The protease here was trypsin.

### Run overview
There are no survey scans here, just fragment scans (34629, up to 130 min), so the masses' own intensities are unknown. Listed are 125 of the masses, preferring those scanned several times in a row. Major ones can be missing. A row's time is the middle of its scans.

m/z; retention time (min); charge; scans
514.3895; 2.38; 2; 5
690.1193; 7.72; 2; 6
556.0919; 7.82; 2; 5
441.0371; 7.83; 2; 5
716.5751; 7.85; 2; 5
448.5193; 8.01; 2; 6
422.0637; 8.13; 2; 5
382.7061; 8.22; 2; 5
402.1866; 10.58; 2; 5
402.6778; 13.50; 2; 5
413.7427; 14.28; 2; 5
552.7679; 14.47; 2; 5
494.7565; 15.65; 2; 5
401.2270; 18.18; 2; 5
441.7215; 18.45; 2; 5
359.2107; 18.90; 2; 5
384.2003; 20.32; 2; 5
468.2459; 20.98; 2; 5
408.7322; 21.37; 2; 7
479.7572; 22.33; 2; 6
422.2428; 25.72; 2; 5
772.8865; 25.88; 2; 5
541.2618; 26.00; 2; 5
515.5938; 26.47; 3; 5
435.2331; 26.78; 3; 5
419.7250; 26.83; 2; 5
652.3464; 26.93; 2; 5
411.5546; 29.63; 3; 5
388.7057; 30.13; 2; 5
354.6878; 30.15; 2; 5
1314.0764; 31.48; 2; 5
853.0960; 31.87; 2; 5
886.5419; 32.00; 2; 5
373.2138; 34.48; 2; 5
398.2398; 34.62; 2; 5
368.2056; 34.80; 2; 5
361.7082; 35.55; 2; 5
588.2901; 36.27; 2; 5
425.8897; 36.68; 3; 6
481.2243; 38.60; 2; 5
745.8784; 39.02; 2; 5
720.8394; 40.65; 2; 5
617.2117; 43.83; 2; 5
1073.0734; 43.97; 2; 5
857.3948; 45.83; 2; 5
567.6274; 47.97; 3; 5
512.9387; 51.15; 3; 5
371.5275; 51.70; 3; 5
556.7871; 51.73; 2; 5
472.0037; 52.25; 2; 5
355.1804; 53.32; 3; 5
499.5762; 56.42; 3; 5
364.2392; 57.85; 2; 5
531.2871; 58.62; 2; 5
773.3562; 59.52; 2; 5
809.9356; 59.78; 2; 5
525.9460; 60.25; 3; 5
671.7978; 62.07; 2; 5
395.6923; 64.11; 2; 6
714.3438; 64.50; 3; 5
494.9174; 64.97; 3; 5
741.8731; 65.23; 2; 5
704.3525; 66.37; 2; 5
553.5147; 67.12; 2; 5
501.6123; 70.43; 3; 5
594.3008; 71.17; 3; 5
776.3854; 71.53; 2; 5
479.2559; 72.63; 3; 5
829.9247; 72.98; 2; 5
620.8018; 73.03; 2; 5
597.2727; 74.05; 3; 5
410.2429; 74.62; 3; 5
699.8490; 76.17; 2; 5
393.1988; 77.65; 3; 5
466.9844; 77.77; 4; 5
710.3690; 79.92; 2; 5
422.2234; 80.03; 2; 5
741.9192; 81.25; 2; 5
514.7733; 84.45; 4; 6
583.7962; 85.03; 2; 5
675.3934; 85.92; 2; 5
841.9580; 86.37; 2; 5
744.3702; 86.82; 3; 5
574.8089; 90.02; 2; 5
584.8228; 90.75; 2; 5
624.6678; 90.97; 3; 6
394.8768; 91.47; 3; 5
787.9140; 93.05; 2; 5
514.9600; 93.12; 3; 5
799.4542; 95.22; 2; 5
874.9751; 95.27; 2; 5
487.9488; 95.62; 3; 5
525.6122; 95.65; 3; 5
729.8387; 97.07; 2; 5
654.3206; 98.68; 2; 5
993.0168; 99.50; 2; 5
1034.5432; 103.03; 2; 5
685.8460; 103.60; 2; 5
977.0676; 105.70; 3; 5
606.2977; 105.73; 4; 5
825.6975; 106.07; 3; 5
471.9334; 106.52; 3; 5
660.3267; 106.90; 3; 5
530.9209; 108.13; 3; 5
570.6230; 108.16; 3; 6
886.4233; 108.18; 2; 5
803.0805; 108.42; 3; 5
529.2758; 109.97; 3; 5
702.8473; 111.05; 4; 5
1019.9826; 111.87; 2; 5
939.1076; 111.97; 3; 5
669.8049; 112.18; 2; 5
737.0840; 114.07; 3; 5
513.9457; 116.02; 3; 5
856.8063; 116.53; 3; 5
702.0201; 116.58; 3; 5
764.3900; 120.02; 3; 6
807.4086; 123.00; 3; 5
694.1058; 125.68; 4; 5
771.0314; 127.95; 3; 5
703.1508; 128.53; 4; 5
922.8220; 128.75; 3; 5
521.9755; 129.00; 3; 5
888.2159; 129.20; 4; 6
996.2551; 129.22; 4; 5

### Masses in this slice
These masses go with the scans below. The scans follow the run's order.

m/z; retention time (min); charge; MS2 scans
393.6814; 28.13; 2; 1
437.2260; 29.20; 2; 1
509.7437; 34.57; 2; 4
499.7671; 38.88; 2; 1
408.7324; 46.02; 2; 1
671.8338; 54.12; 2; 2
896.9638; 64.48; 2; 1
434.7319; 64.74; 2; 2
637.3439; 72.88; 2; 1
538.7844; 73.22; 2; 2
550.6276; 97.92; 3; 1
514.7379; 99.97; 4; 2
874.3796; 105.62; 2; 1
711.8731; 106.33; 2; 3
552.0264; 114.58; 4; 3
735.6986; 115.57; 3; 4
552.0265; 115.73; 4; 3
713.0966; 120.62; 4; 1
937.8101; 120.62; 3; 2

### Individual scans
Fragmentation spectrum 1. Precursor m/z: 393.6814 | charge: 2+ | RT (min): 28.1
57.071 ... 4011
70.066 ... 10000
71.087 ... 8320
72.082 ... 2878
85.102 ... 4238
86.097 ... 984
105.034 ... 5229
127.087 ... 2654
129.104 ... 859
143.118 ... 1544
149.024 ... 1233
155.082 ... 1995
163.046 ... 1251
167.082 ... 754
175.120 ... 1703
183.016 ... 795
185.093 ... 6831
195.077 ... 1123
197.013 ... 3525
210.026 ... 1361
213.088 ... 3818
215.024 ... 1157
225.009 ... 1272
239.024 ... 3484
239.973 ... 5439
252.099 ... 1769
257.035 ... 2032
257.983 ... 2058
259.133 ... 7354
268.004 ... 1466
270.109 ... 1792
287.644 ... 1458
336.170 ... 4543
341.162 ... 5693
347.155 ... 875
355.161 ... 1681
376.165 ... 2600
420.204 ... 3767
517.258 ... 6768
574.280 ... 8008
Peak assignments:
y1 175.12
y4 420.20
y5 517.26
y5 2+ 259.13
y6 574.28
y6 2+ 287.64
y7 2+ 336.17
b2 213.09
b3 270.11
b2-H2O 195.08
b3-H2O 252.10
a2 185.09
internal-PG-CO 127.09
internal-PG 155.08
imm. P 70.07
Putative IDs:
1. DPGPGGMR | 0.99

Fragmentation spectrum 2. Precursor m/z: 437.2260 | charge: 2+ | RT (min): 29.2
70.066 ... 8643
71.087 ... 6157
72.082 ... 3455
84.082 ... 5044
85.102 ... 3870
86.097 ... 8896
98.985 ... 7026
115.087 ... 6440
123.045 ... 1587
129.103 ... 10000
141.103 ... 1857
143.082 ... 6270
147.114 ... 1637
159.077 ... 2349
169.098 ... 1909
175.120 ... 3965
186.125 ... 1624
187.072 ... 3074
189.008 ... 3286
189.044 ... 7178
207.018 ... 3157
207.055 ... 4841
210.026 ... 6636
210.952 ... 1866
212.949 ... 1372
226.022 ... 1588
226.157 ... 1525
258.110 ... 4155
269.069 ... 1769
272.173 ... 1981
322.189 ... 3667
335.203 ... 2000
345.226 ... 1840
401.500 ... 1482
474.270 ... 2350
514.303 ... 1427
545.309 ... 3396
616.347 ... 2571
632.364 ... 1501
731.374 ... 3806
Peak assignments:
y1 175.12
y3 345.23
y4 474.27
y5 545.31
y6 616.35
y7 731.37
b2 143.08
b3 258.11
a2 115.09
imm. L/I 86.10
Putative IDs:
1. AADAAEIGR | 0.99

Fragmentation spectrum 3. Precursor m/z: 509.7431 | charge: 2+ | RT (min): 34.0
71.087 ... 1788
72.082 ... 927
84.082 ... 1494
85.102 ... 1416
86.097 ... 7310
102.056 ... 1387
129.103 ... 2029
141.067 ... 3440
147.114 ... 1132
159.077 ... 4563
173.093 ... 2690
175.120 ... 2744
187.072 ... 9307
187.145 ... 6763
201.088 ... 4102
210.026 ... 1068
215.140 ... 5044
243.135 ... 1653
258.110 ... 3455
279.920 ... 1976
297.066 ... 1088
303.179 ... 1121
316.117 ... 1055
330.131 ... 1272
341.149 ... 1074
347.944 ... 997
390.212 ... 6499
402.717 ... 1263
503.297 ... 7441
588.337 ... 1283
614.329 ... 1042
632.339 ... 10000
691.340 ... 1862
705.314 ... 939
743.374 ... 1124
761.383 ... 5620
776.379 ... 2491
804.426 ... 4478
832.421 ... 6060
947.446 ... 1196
Peak assignments:
y1 175.12
y2 303.18
y3 390.21
y4 503.30
y5 632.34
y6 761.38
y7 832.42
y8 947.45
b2 187.07
b3 258.11
y5-H2O 614.33
y6-H2O 743.37
a2 159.08
internal-AE-CO 173.09
internal-AE 201.09
internal-EL-CO 215.14
internal-EL 243.14
internal-DAE 316.12
internal-AEE 330.13
imm. L/I 86.10
imm. E 102.06
Putative IDs:
1. ADAEELSQR | 0.99

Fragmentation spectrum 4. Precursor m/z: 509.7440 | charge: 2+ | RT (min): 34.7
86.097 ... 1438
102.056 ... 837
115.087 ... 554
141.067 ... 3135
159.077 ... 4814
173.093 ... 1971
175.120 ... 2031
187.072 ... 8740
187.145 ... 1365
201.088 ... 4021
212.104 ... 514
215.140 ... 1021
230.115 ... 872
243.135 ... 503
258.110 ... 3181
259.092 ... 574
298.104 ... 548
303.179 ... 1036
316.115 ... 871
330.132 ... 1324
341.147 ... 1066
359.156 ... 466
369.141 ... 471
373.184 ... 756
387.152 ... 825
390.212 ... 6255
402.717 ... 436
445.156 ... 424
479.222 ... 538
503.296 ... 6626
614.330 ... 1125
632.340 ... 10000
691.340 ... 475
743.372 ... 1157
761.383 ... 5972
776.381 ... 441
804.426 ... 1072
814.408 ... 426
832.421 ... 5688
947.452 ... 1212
The same precursor as scan 3. Recurring here: that scan's y1, y2, y3, y4, y5, y6, y7 and y8.
Peak assignments:
y1 175.12
y2 303.18
y3 390.21
y4 503.30
y5 632.34
y6 761.38
y7 832.42
y8 947.45
b2 187.07
b3 258.11
b4 387.15
y3-NH3 373.18
y5-H2O 614.33
y6-H2O 743.37
y7-H2O 814.41
b4-H2O 369.14
a2 159.08
a3 230.12
a4 359.16
internal-AE-CO 173.09
internal-AE 201.09
internal-EL-CO 215.14
internal-EL 243.14
internal-EE 259.09
internal-DAE-H2O 298.10
internal-DAE 316.12
internal-AEE 330.13
internal-DAEE 445.16
imm. L/I 86.10
imm. E 102.06
Putative IDs:
1. ADAEELSQR | 0.99

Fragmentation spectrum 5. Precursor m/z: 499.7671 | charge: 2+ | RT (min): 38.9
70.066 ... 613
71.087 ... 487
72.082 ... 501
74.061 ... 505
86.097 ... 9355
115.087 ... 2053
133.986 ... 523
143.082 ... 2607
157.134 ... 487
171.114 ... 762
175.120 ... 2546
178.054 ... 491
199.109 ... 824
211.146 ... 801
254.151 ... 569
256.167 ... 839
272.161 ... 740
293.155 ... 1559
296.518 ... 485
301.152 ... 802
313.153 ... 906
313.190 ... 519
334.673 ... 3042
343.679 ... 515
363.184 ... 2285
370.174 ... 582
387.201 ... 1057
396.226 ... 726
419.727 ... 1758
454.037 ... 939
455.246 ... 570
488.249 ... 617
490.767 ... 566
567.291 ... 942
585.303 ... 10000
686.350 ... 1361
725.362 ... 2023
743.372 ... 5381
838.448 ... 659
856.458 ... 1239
Peak assignments:
y1 175.12
y3 387.20
y4 488.25
y5 585.30
y5 2+ 293.16
y6 686.35
y6 2+ 343.68
y7 743.37
y8 856.46
b2 143.08
b3 256.17
b4 313.19
y3-NH3 370.17
y5-H2O 567.29
y6-H2O 2+ 334.67
y7-H2O 725.36
y7-H2O 2+ 363.18
y8-H2O 838.45
y8-H2O 2+ 419.73
y9-H2O 2+ 455.25
b5-H2O 396.23
a2 115.09
precursor-H2O 2+ 490.77
internal-LG 171.11
internal-TP 199.11
internal-LGT-H2O 254.15
internal-LGT 272.16
imm. P 70.07
imm. T 74.06
imm. L/I 86.10
Putative IDs:
1. AALGTPTPDR | 0.75
2. AAIGTPTPDR | 0.20

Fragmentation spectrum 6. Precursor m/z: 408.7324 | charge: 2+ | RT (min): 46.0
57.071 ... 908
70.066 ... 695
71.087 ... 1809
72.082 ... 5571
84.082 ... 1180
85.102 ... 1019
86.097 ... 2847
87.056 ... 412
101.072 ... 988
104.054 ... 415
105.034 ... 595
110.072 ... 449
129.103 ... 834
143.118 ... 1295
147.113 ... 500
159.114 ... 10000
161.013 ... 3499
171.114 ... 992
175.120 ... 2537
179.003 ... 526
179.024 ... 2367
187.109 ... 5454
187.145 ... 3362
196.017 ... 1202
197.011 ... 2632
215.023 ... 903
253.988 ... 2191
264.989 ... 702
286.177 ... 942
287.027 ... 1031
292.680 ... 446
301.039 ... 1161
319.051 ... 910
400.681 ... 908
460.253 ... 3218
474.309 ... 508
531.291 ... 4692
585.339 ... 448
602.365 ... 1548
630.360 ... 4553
Peak assignments:
y1 175.12
y4 460.25
y5 531.29
y6 630.36
b2 187.11
b3 286.18
a2 159.11
internal-VA-CO 143.12
internal-VA 171.11
imm. V 72.08
imm. L/I 86.10
Putative IDs:
1. SVVAGLDR | 0.99

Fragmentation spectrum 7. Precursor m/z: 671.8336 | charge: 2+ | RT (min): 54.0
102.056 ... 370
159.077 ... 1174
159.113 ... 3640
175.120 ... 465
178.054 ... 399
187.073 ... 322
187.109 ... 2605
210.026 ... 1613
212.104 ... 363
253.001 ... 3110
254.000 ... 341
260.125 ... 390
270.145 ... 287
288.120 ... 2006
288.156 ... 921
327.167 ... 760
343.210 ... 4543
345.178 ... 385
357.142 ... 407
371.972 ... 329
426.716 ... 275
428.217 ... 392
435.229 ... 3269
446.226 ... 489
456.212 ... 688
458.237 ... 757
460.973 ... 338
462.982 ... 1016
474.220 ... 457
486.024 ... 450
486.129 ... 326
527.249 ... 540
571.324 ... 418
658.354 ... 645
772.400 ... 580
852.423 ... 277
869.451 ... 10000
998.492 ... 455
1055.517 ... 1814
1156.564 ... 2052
Peak assignments:
y1 175.12
y3 343.21
y4 458.24
y5 571.32
y6 658.35
y7 772.40
y8 869.45
y8 2+ 435.23
y9 998.49
y10 1055.52
y11 1156.56
b2 187.11
b3 288.16
b4 345.18
b5 474.22
y8-NH3 852.42
y8-NH3 2+ 426.72
b3-H2O 270.15
b4-H2O 327.17
b5-H2O 456.21
a2 159.11
a5 446.23
internal-TG 159.08
internal-GE 187.07
internal-PN 212.10
internal-TGE 288.12
internal-PNSLD 527.25
imm. E 102.06
Putative IDs:
1. SVTGEPNSLDPAR | 0.99

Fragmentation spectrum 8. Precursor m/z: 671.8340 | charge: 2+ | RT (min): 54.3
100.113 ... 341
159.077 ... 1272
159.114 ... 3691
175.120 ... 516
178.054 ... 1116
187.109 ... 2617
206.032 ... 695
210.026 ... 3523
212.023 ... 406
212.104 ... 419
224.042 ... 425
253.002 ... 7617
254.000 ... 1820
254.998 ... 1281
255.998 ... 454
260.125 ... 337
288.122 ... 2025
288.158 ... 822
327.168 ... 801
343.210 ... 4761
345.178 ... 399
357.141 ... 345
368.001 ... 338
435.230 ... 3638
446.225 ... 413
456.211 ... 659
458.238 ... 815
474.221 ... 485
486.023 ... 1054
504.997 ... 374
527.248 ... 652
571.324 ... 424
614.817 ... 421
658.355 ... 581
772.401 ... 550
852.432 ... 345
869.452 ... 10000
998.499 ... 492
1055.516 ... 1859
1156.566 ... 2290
The same precursor as scan 7 and at about the same time. The peaks in common include that scan's y5, y6, y7, y8, y8 2+, y9, y10 and y11.
Peak assignments:
y1 175.12
y3 343.21
y4 458.24
y5 571.32
y6 658.36
y7 772.40
y8 869.45
y8 2+ 435.23
y9 998.50
y10 1055.52
y11 1156.57
b2 187.11
b3 288.16
b4 345.18
b5 474.22
y8-NH3 852.43
b4-H2O 327.17
b5-H2O 456.21
a2 159.11
a5 446.23
internal-TG 159.08
internal-PN 212.10
internal-TGE 288.12
internal-PNSLD 527.25
Putative IDs:
1. SVTGEPNSLDPAR | 0.99

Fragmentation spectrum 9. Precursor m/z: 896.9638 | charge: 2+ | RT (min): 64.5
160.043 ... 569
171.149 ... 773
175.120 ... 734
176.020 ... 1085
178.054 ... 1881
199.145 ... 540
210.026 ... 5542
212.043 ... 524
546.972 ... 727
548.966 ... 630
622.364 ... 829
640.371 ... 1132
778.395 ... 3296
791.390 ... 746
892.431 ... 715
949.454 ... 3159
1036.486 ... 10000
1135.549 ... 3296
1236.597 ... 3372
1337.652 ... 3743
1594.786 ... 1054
Peak assignments:
y1 175.12
y6 778.40
y7 892.43
y8 949.45
y9 1036.49
y10 1135.55
y11 1236.60
y12 1337.65
y15 1594.79
b2 199.15
b7-H2O 640.37
a2 171.15
Putative IDs:
1. VVGSLTTVSGNPNQTYR | 0.99

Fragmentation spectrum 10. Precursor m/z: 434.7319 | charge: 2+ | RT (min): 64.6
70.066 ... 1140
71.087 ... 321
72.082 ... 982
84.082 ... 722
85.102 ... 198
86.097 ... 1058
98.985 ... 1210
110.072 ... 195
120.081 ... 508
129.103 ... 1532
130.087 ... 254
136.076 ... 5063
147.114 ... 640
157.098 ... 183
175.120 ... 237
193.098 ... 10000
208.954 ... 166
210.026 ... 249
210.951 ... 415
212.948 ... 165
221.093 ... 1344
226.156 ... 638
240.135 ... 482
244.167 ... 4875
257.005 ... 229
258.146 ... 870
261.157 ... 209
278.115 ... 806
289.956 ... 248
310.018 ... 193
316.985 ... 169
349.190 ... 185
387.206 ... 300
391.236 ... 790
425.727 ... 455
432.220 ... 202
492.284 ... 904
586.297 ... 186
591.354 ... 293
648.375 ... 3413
Peak assignments:
y1 147.11
y2 244.17
y3 391.24
y4 492.28
y5 591.35
y6 648.38
b2 221.09
b3 278.12
y1-H2O 129.10
y1-NH3 130.09
y2-H2O 226.16
a2 193.10
precursor-H2O 2+ 425.73
internal-GV 157.10
internal-GVT-H2O 240.14
internal-GVT 258.15
imm. P 70.07
imm. V 72.08
imm. K-NH3 84.08
imm. F 120.08
imm. Y 136.08
Putative IDs:
1. GYGVTFPK | 0.99

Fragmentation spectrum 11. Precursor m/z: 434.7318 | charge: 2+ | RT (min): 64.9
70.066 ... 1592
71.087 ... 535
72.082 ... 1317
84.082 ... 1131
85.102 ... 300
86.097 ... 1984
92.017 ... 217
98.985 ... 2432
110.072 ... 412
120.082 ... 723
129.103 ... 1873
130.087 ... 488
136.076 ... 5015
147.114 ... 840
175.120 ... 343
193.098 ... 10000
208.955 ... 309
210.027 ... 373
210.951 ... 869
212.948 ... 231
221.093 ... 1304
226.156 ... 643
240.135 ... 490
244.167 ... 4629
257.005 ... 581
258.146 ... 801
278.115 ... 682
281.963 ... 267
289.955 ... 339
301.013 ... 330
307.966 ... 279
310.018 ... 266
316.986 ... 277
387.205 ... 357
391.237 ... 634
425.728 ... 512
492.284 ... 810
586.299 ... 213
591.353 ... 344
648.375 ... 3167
Same precursor as scan 10 and at about the same time. Shared peaks include that scan's b2, b3, y1, y2, y3, y4, y5 and y6.
Peak assignments:
y1 147.11
y2 244.17
y3 391.24
y4 492.28
y5 591.35
y6 648.38
b2 221.09
b3 278.12
y1-H2O 129.10
y1-NH3 130.09
y2-H2O 226.16
a2 193.10
precursor-H2O 2+ 425.73
internal-GVT-H2O 240.14
internal-GVT 258.15
imm. P 70.07
imm. V 72.08
imm. K-NH3 84.08
imm. F 120.08
imm. Y 136.08
Putative IDs:
1. GYGVTFPK | 0.99

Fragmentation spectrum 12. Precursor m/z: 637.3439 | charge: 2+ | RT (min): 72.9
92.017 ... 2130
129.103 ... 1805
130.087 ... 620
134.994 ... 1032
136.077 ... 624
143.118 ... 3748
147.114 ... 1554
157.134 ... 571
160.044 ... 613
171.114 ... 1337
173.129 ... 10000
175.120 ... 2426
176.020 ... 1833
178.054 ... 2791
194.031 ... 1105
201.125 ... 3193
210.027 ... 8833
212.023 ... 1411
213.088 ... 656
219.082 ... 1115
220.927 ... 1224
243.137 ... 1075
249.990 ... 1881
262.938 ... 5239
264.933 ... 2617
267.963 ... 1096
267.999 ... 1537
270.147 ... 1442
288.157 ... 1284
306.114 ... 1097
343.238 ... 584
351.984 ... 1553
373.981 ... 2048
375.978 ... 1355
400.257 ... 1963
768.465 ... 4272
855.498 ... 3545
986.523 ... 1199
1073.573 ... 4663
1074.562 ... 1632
Peak assignments:
y1 147.11
y3 343.24
y4 400.26
y8 768.47
y9 855.50
y11 1073.57
b2 201.13
b3 288.16
y1-H2O 129.10
y1-NH3 130.09
b3-H2O 270.15
a2 173.13
internal-SMS 306.11
Putative IDs:
1. SISMSPASIGPVK | 0.99

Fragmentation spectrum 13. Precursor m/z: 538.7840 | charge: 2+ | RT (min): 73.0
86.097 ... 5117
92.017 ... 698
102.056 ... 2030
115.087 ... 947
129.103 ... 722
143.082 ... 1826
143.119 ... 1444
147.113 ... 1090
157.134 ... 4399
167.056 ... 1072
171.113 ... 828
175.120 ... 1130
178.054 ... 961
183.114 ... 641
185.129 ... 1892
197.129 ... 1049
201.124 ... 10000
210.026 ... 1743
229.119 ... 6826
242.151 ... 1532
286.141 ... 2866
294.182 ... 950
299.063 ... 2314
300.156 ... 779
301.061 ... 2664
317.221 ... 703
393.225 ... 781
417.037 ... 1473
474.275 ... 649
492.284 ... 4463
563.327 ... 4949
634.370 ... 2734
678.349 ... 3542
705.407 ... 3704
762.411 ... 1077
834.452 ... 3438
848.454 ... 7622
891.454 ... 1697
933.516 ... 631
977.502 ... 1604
Peak assignments:
y1 147.11
y2 294.18
y4 492.28
y5 563.33
y6 678.35
y8 848.45
y9 977.50
b2 229.12
b3 286.14
y1-H2O 129.10
y4-H2O 474.28
a2 201.12
internal-GI-CO 143.12
internal-GI 171.11
internal-EGI 300.16
imm. L/I 86.10
imm. E 102.06
Putative IDs:
1. VEGIDAPTFK | 0.99
Probably co-isolated: AAVEAAGLAFR, charge 2, m/z 538.30; its peaks: b2 143.08, y1 175.12, b3 242.15, y3 393.23, y6 634.37, y7 705.41, y8 834.45, y9 933.52

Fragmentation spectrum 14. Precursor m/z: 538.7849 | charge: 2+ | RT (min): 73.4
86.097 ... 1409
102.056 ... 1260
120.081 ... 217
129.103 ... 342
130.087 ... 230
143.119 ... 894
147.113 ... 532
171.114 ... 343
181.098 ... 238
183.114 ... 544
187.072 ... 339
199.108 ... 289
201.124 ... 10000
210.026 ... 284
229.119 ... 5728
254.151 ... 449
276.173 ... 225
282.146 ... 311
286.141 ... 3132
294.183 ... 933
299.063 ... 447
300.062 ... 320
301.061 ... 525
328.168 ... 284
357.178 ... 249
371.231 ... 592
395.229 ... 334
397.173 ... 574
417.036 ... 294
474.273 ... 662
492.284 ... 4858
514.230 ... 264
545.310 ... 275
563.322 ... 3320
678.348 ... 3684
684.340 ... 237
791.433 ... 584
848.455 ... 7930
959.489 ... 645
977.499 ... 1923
The same precursor as scan 13 and at about the same time. Recurring here: that scan's b3, y1, y2, y4, y5, y6, y8 and y9.
Peak assignments:
y1 147.11
y2 294.18
y3 395.23
y4 492.28
y5 563.32
y6 678.35
y7 791.43
y8 848.46
y9 977.50
b2 229.12
b3 286.14
y1-H2O 129.10
y1-NH3 130.09
y2-H2O 276.17
y4-H2O 474.27
y5-H2O 545.31
y9-H2O 959.49
a2 201.12
internal-GI-CO 143.12
internal-GI 171.11
internal-PT-H2O 181.10
internal-EG 187.07
internal-PT 199.11
internal-GIDA 357.18
imm. L/I 86.10
imm. E 102.06
imm. F 120.08
Putative IDs:
1. VEGIDAPTFK | 0.99

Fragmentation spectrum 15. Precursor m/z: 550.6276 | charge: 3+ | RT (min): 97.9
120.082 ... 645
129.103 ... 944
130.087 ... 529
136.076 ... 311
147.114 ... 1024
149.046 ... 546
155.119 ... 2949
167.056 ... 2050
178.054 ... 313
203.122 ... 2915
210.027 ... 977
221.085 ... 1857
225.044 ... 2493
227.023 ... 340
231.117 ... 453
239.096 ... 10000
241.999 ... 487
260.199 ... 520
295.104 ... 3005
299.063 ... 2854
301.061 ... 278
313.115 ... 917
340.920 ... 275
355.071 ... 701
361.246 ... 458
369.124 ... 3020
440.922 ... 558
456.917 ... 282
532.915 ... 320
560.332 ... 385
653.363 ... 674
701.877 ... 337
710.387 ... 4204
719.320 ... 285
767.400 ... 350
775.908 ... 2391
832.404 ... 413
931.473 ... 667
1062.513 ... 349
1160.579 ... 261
Peak assignments:
y1 147.11
y2 260.20
y3 361.25
y9 2+ 560.33
y11 2+ 653.36
y12 2+ 710.39
y13 2+ 775.91
b2 231.12
b9 1062.51
y1-H2O 129.10
y1-NH3 130.09
y12-NH3 2+ 701.88
y13-NH3 2+ 767.40
a2 203.12
imm. F 120.08
Putative IDs:
1. VMNADRFDLVQTLK | 0.99

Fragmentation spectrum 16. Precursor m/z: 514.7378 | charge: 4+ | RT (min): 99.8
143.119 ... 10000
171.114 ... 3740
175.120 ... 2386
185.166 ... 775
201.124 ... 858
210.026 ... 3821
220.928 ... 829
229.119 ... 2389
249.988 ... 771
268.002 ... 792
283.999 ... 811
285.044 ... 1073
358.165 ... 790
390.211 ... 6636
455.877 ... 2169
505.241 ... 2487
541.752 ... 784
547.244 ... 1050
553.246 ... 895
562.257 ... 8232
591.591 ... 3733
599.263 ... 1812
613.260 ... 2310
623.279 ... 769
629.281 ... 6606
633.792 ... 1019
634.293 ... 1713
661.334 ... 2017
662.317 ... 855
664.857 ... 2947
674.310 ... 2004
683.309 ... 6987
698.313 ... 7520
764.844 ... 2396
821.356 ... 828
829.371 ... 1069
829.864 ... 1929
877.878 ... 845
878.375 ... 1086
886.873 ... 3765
Peak assignments: no assignments
Putative IDs: no confident match

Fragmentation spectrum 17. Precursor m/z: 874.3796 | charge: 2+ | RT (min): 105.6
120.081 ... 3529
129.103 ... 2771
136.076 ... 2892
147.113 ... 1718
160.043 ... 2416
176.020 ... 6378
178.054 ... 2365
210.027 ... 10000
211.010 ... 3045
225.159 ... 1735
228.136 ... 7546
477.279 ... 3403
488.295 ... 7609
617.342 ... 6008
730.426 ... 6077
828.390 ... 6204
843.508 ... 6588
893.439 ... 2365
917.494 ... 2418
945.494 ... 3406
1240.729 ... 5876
Peak assignments:
y6 828.39
b2 228.14
imm. F 120.08
imm. Y 136.08
Putative IDs:
1. NINSDDNFFDDLYR | 0.60
2. another sequence or form | 0.40

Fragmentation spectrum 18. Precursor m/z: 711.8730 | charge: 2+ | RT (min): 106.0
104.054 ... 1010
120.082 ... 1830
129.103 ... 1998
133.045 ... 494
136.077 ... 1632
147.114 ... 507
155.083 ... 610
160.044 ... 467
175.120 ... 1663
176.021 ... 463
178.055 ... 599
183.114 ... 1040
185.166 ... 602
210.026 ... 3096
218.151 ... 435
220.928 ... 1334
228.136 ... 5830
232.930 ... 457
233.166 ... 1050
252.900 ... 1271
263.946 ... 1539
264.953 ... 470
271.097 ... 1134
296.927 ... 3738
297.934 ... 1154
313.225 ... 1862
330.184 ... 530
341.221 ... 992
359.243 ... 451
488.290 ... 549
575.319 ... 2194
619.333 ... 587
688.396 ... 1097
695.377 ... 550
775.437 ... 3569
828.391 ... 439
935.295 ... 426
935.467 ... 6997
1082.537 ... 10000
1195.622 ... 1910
Peak assignments:
y1 175.12
y3 359.24
y5 575.32
y7 775.44
y9 1082.54
y10 1195.62
b3 228.14
b4 341.22
b5 488.29
b9 935.47
a4 313.23
imm. F 120.08
imm. C(cam) 133.05
Putative IDs:
1. AGVIFC(cam)SISEAIR | 0.99

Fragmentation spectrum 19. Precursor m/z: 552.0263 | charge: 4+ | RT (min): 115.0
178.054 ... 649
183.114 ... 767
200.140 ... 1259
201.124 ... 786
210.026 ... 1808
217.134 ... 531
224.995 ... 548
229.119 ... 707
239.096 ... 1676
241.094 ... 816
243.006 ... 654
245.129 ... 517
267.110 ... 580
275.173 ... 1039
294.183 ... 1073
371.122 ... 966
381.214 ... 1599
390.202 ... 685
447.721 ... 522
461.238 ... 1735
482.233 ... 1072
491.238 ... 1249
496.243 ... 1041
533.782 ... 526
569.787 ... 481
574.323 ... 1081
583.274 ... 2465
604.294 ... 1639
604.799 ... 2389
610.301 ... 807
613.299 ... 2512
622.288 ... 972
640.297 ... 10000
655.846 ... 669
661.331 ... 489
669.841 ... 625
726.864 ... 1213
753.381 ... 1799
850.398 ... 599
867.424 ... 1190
Peak assignments:
y2 294.18
y3 381.21
y4 496.24
y5 583.27
y6 640.30
y7 753.38
y8 867.42
b2 245.13
b5 610.30
b10 2+ 569.79
b11 2+ 613.30
b12 2+ 669.84
b13 2+ 726.86
y6-H2O 622.29
y8-NH3 850.40
b11-H2O 2+ 604.29
b12-NH3 2+ 661.33
a2 217.13
internal-SI-H2O 183.11
internal-SI 201.12
internal-EV 229.12
internal-HE 267.11
b11-H2O 2+ isotope 604.80
Putative IDs:
1. FPHEVKVEGDSINIGSDSFK | 0.99

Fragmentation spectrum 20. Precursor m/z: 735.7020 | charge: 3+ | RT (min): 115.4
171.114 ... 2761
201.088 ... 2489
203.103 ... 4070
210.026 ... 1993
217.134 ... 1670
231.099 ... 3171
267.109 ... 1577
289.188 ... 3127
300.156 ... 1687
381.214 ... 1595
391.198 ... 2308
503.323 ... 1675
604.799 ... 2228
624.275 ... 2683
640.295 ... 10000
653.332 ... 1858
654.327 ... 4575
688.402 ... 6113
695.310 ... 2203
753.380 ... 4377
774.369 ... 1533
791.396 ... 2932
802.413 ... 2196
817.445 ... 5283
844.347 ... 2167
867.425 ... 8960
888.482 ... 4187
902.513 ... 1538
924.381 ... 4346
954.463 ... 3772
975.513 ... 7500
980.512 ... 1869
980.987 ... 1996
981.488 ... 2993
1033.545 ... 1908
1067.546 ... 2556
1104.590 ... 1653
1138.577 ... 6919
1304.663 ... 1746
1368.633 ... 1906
Same neutral mass as scan 19, at another charge and at about the same time. Recurring here: that scan's y3, y6, y7 and y8.
Peak assignments:
y3 381.21
y6 640.30
y7 753.38
y8 867.43
y9 980.51
y10 1067.55
y13 1368.63
y18 2+ 980.99
y18 3+ 654.33
a2 217.13
y18 2+ isotope 981.49
Putative IDs:
1. FPHEVKVEGDSINIGSDSFK | 0.90

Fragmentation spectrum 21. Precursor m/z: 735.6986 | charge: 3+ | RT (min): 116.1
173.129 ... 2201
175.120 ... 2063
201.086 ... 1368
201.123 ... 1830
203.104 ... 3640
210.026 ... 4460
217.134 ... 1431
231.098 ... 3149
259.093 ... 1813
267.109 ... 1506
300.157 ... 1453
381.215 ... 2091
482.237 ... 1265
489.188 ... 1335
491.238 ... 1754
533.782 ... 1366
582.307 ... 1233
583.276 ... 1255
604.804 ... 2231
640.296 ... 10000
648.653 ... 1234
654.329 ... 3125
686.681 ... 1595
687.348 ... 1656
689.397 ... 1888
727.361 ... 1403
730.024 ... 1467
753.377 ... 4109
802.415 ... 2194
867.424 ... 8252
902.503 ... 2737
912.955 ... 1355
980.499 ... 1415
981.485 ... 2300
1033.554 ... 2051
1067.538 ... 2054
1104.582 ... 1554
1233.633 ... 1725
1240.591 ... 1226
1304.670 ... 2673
Same neutral mass as scan 19, at another charge. Recurring here: that scan's y3, y5, y6, y7 and y8.
Peak assignments:
y3 381.22
y5 583.28
y6 640.30
y7 753.38
y8 867.42
y9 980.50
y10 1067.54
y18 3+ 654.33
y19 3+ 686.68
b17 2+ 912.96
y9-NH3 2+ 482.24
a2 217.13
precursor-NH3 3+ 730.02
Putative IDs:
1. FPHEVKVEGDSINIGSDSFK | 0.90

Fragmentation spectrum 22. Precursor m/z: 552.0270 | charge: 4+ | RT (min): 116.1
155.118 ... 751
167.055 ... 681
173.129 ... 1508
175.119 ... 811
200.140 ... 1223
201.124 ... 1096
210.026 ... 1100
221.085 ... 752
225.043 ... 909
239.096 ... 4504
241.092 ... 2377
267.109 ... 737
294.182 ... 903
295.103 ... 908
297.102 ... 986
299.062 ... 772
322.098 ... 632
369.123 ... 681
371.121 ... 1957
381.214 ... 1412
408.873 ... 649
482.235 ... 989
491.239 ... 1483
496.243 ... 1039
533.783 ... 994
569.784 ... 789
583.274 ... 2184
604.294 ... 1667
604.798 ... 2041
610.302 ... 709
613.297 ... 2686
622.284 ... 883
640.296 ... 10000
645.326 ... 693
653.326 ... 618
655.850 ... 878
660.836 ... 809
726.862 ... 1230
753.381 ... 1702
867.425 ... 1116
The same precursor as scan 19. Recurring here: that scan's b13 2+, y2, y3, y4, y5, y6, y7 and y8.
Peak assignments:
y2 294.18
y3 381.21
y4 496.24
y5 583.27
y6 640.30
y7 753.38
y8 867.43
b5 610.30
b10 2+ 569.78
b11 2+ 613.30
b13 2+ 726.86
y6-H2O 622.28
b11-H2O 2+ 604.29
b12-H2O 2+ 660.84
internal-SI-CO 173.13
internal-SI 201.12
internal-HE 267.11
b11-H2O 2+ isotope 604.80
Putative IDs:
1. FPHEVKVEGDSINIGSDSFK | 0.99

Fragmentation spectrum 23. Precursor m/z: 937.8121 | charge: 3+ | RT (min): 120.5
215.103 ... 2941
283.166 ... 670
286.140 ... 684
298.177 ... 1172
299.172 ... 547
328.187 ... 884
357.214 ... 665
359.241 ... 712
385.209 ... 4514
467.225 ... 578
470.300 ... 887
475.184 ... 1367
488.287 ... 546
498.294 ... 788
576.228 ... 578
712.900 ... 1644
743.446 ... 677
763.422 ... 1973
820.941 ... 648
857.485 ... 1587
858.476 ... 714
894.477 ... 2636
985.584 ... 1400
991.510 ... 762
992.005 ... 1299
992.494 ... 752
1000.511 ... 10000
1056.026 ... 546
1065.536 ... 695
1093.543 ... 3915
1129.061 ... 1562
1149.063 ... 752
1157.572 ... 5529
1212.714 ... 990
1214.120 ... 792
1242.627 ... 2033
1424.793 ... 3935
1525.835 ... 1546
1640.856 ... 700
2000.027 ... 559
Peak assignments:
y3 359.24
y4 488.29
y7 743.45
y8 857.49
y9 985.58
y11 1212.71
y13 1424.79
y13 2+ 712.90
y14 1525.84
y14 2+ 763.42
y15 1640.86
y15 2+ 820.94
y16 2+ 894.48
y18 2000.03
y18 2+ 1000.51
y20 2+ 1093.54
y21 2+ 1129.06
y22 2+ 1157.57
y23 2+ 1214.12
y24 2+ 1242.63
b2 215.10
b3 328.19
b4 385.21
b5 498.29
y18-H2O 2+ 991.51
y18-NH3 2+ 992.01
y19-H2O 2+ 1056.03
y22-NH3 2+ 1149.06
a4 357.21
a5 470.30
internal-GLGA 299.17
internal-PDFD 475.18
internal-PDFDT 576.23
Putative IDs:
1. DVIGLGAGEPDFDTPDNIKNAAIEAIR | 0.99

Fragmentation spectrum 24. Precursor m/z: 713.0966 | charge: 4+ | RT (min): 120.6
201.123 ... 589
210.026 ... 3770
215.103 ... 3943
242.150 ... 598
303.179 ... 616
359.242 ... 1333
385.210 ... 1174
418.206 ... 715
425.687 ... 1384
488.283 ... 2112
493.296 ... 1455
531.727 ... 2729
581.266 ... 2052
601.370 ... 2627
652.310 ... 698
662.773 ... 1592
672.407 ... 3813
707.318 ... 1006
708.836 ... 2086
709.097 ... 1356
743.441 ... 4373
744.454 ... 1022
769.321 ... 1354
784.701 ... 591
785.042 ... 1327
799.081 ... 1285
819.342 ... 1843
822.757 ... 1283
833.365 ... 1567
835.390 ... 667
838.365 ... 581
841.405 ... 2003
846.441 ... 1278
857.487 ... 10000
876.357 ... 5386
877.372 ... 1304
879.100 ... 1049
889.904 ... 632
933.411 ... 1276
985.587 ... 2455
Peak assignments:
y3 359.24
y4 488.28
y5 601.37
y6 672.41
y7 743.44
y8 857.49
y9 985.59
y9 2+ 493.30
y22 3+ 784.70
y24 3+ 841.41
y25 3+ 879.10
b2 215.10
b4 385.21
precursor-NH3 4+ 708.84
internal-LGA 242.15
y22 3+ isotope 785.04
Putative IDs:
1. DVIGLGAGEPDFDTPDNIKNAAIEAIR with a calcium ion in place of two protons (+37.947 Da) (unlocalised) | 0.40
2. another sequence or form | 0.60

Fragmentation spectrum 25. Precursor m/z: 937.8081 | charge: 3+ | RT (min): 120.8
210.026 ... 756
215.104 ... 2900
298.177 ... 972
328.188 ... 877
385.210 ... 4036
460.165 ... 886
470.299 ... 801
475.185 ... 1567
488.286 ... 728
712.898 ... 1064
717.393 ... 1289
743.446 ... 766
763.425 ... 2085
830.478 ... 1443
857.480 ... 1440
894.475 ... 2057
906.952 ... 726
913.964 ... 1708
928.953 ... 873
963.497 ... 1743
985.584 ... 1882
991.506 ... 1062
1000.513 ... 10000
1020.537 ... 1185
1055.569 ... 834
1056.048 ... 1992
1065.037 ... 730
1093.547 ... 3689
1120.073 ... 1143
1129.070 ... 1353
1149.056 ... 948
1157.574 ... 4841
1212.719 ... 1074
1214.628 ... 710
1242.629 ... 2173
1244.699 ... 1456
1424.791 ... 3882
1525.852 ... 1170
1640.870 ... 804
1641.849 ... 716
Same precursor as scan 23 and at about the same time. The peaks in common include that scan's y14 2+, y15, y16 2+, y18 2+, y20 2+, y21 2+, y22 2+ and y24 2+.
Peak assignments:
y4 488.29
y7 743.45
y8 857.48
y9 985.58
y11 1212.72
y13 1424.79
y13 2+ 712.90
y14 1525.85
y14 2+ 763.43
y15 1640.87
y16 2+ 894.48
y18 2+ 1000.51
y19 2+ 1065.04
y20 2+ 1093.55
y21 2+ 1129.07
y22 2+ 1157.57
y24 2+ 1242.63
b2 215.10
b3 328.19
b4 385.21
y18-H2O 2+ 991.51
y21-H2O 2+ 1120.07
y22-NH3 2+ 1149.06
internal-PDFD 475.19
Putative IDs:
1. DVIGLGAGEPDFDTPDNIKNAAIEAIR | 0.99

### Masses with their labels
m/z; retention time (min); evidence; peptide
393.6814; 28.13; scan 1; DPGPGGMR
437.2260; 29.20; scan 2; AADAAEIGR
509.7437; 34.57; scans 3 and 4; ADAEELSQR
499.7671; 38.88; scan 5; AALGTPTPDR (I or L uncertain)
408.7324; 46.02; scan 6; SVVAGLDR
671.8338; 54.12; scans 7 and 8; SVTGEPNSLDPAR
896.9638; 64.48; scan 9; VVGSLTTVSGNPNQTYR
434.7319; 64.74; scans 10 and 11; GYGVTFPK
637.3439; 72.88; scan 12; SISMSPASIGPVK
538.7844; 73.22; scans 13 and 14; VEGIDAPTFK
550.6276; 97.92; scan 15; VMNADRFDLVQTLK
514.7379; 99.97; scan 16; not assigned
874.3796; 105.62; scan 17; NINSDDNFFDDLYR (uncertain)
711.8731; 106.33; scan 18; AGVIFC(cam)SISEAIR
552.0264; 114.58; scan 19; FPHEVKVEGDSINIGSDSFK
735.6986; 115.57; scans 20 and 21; FPHEVKVEGDSINIGSDSFK
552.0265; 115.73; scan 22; FPHEVKVEGDSINIGSDSFK
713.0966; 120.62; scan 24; DVIGLGAGEPDFDTPDNIKNAAIEAIR with a calcium ion in place of two protons (+37.947 Da); the site is not settled (only a guess)
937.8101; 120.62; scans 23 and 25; DVIGLGAGEPDFDTPDNIKNAAIEAIR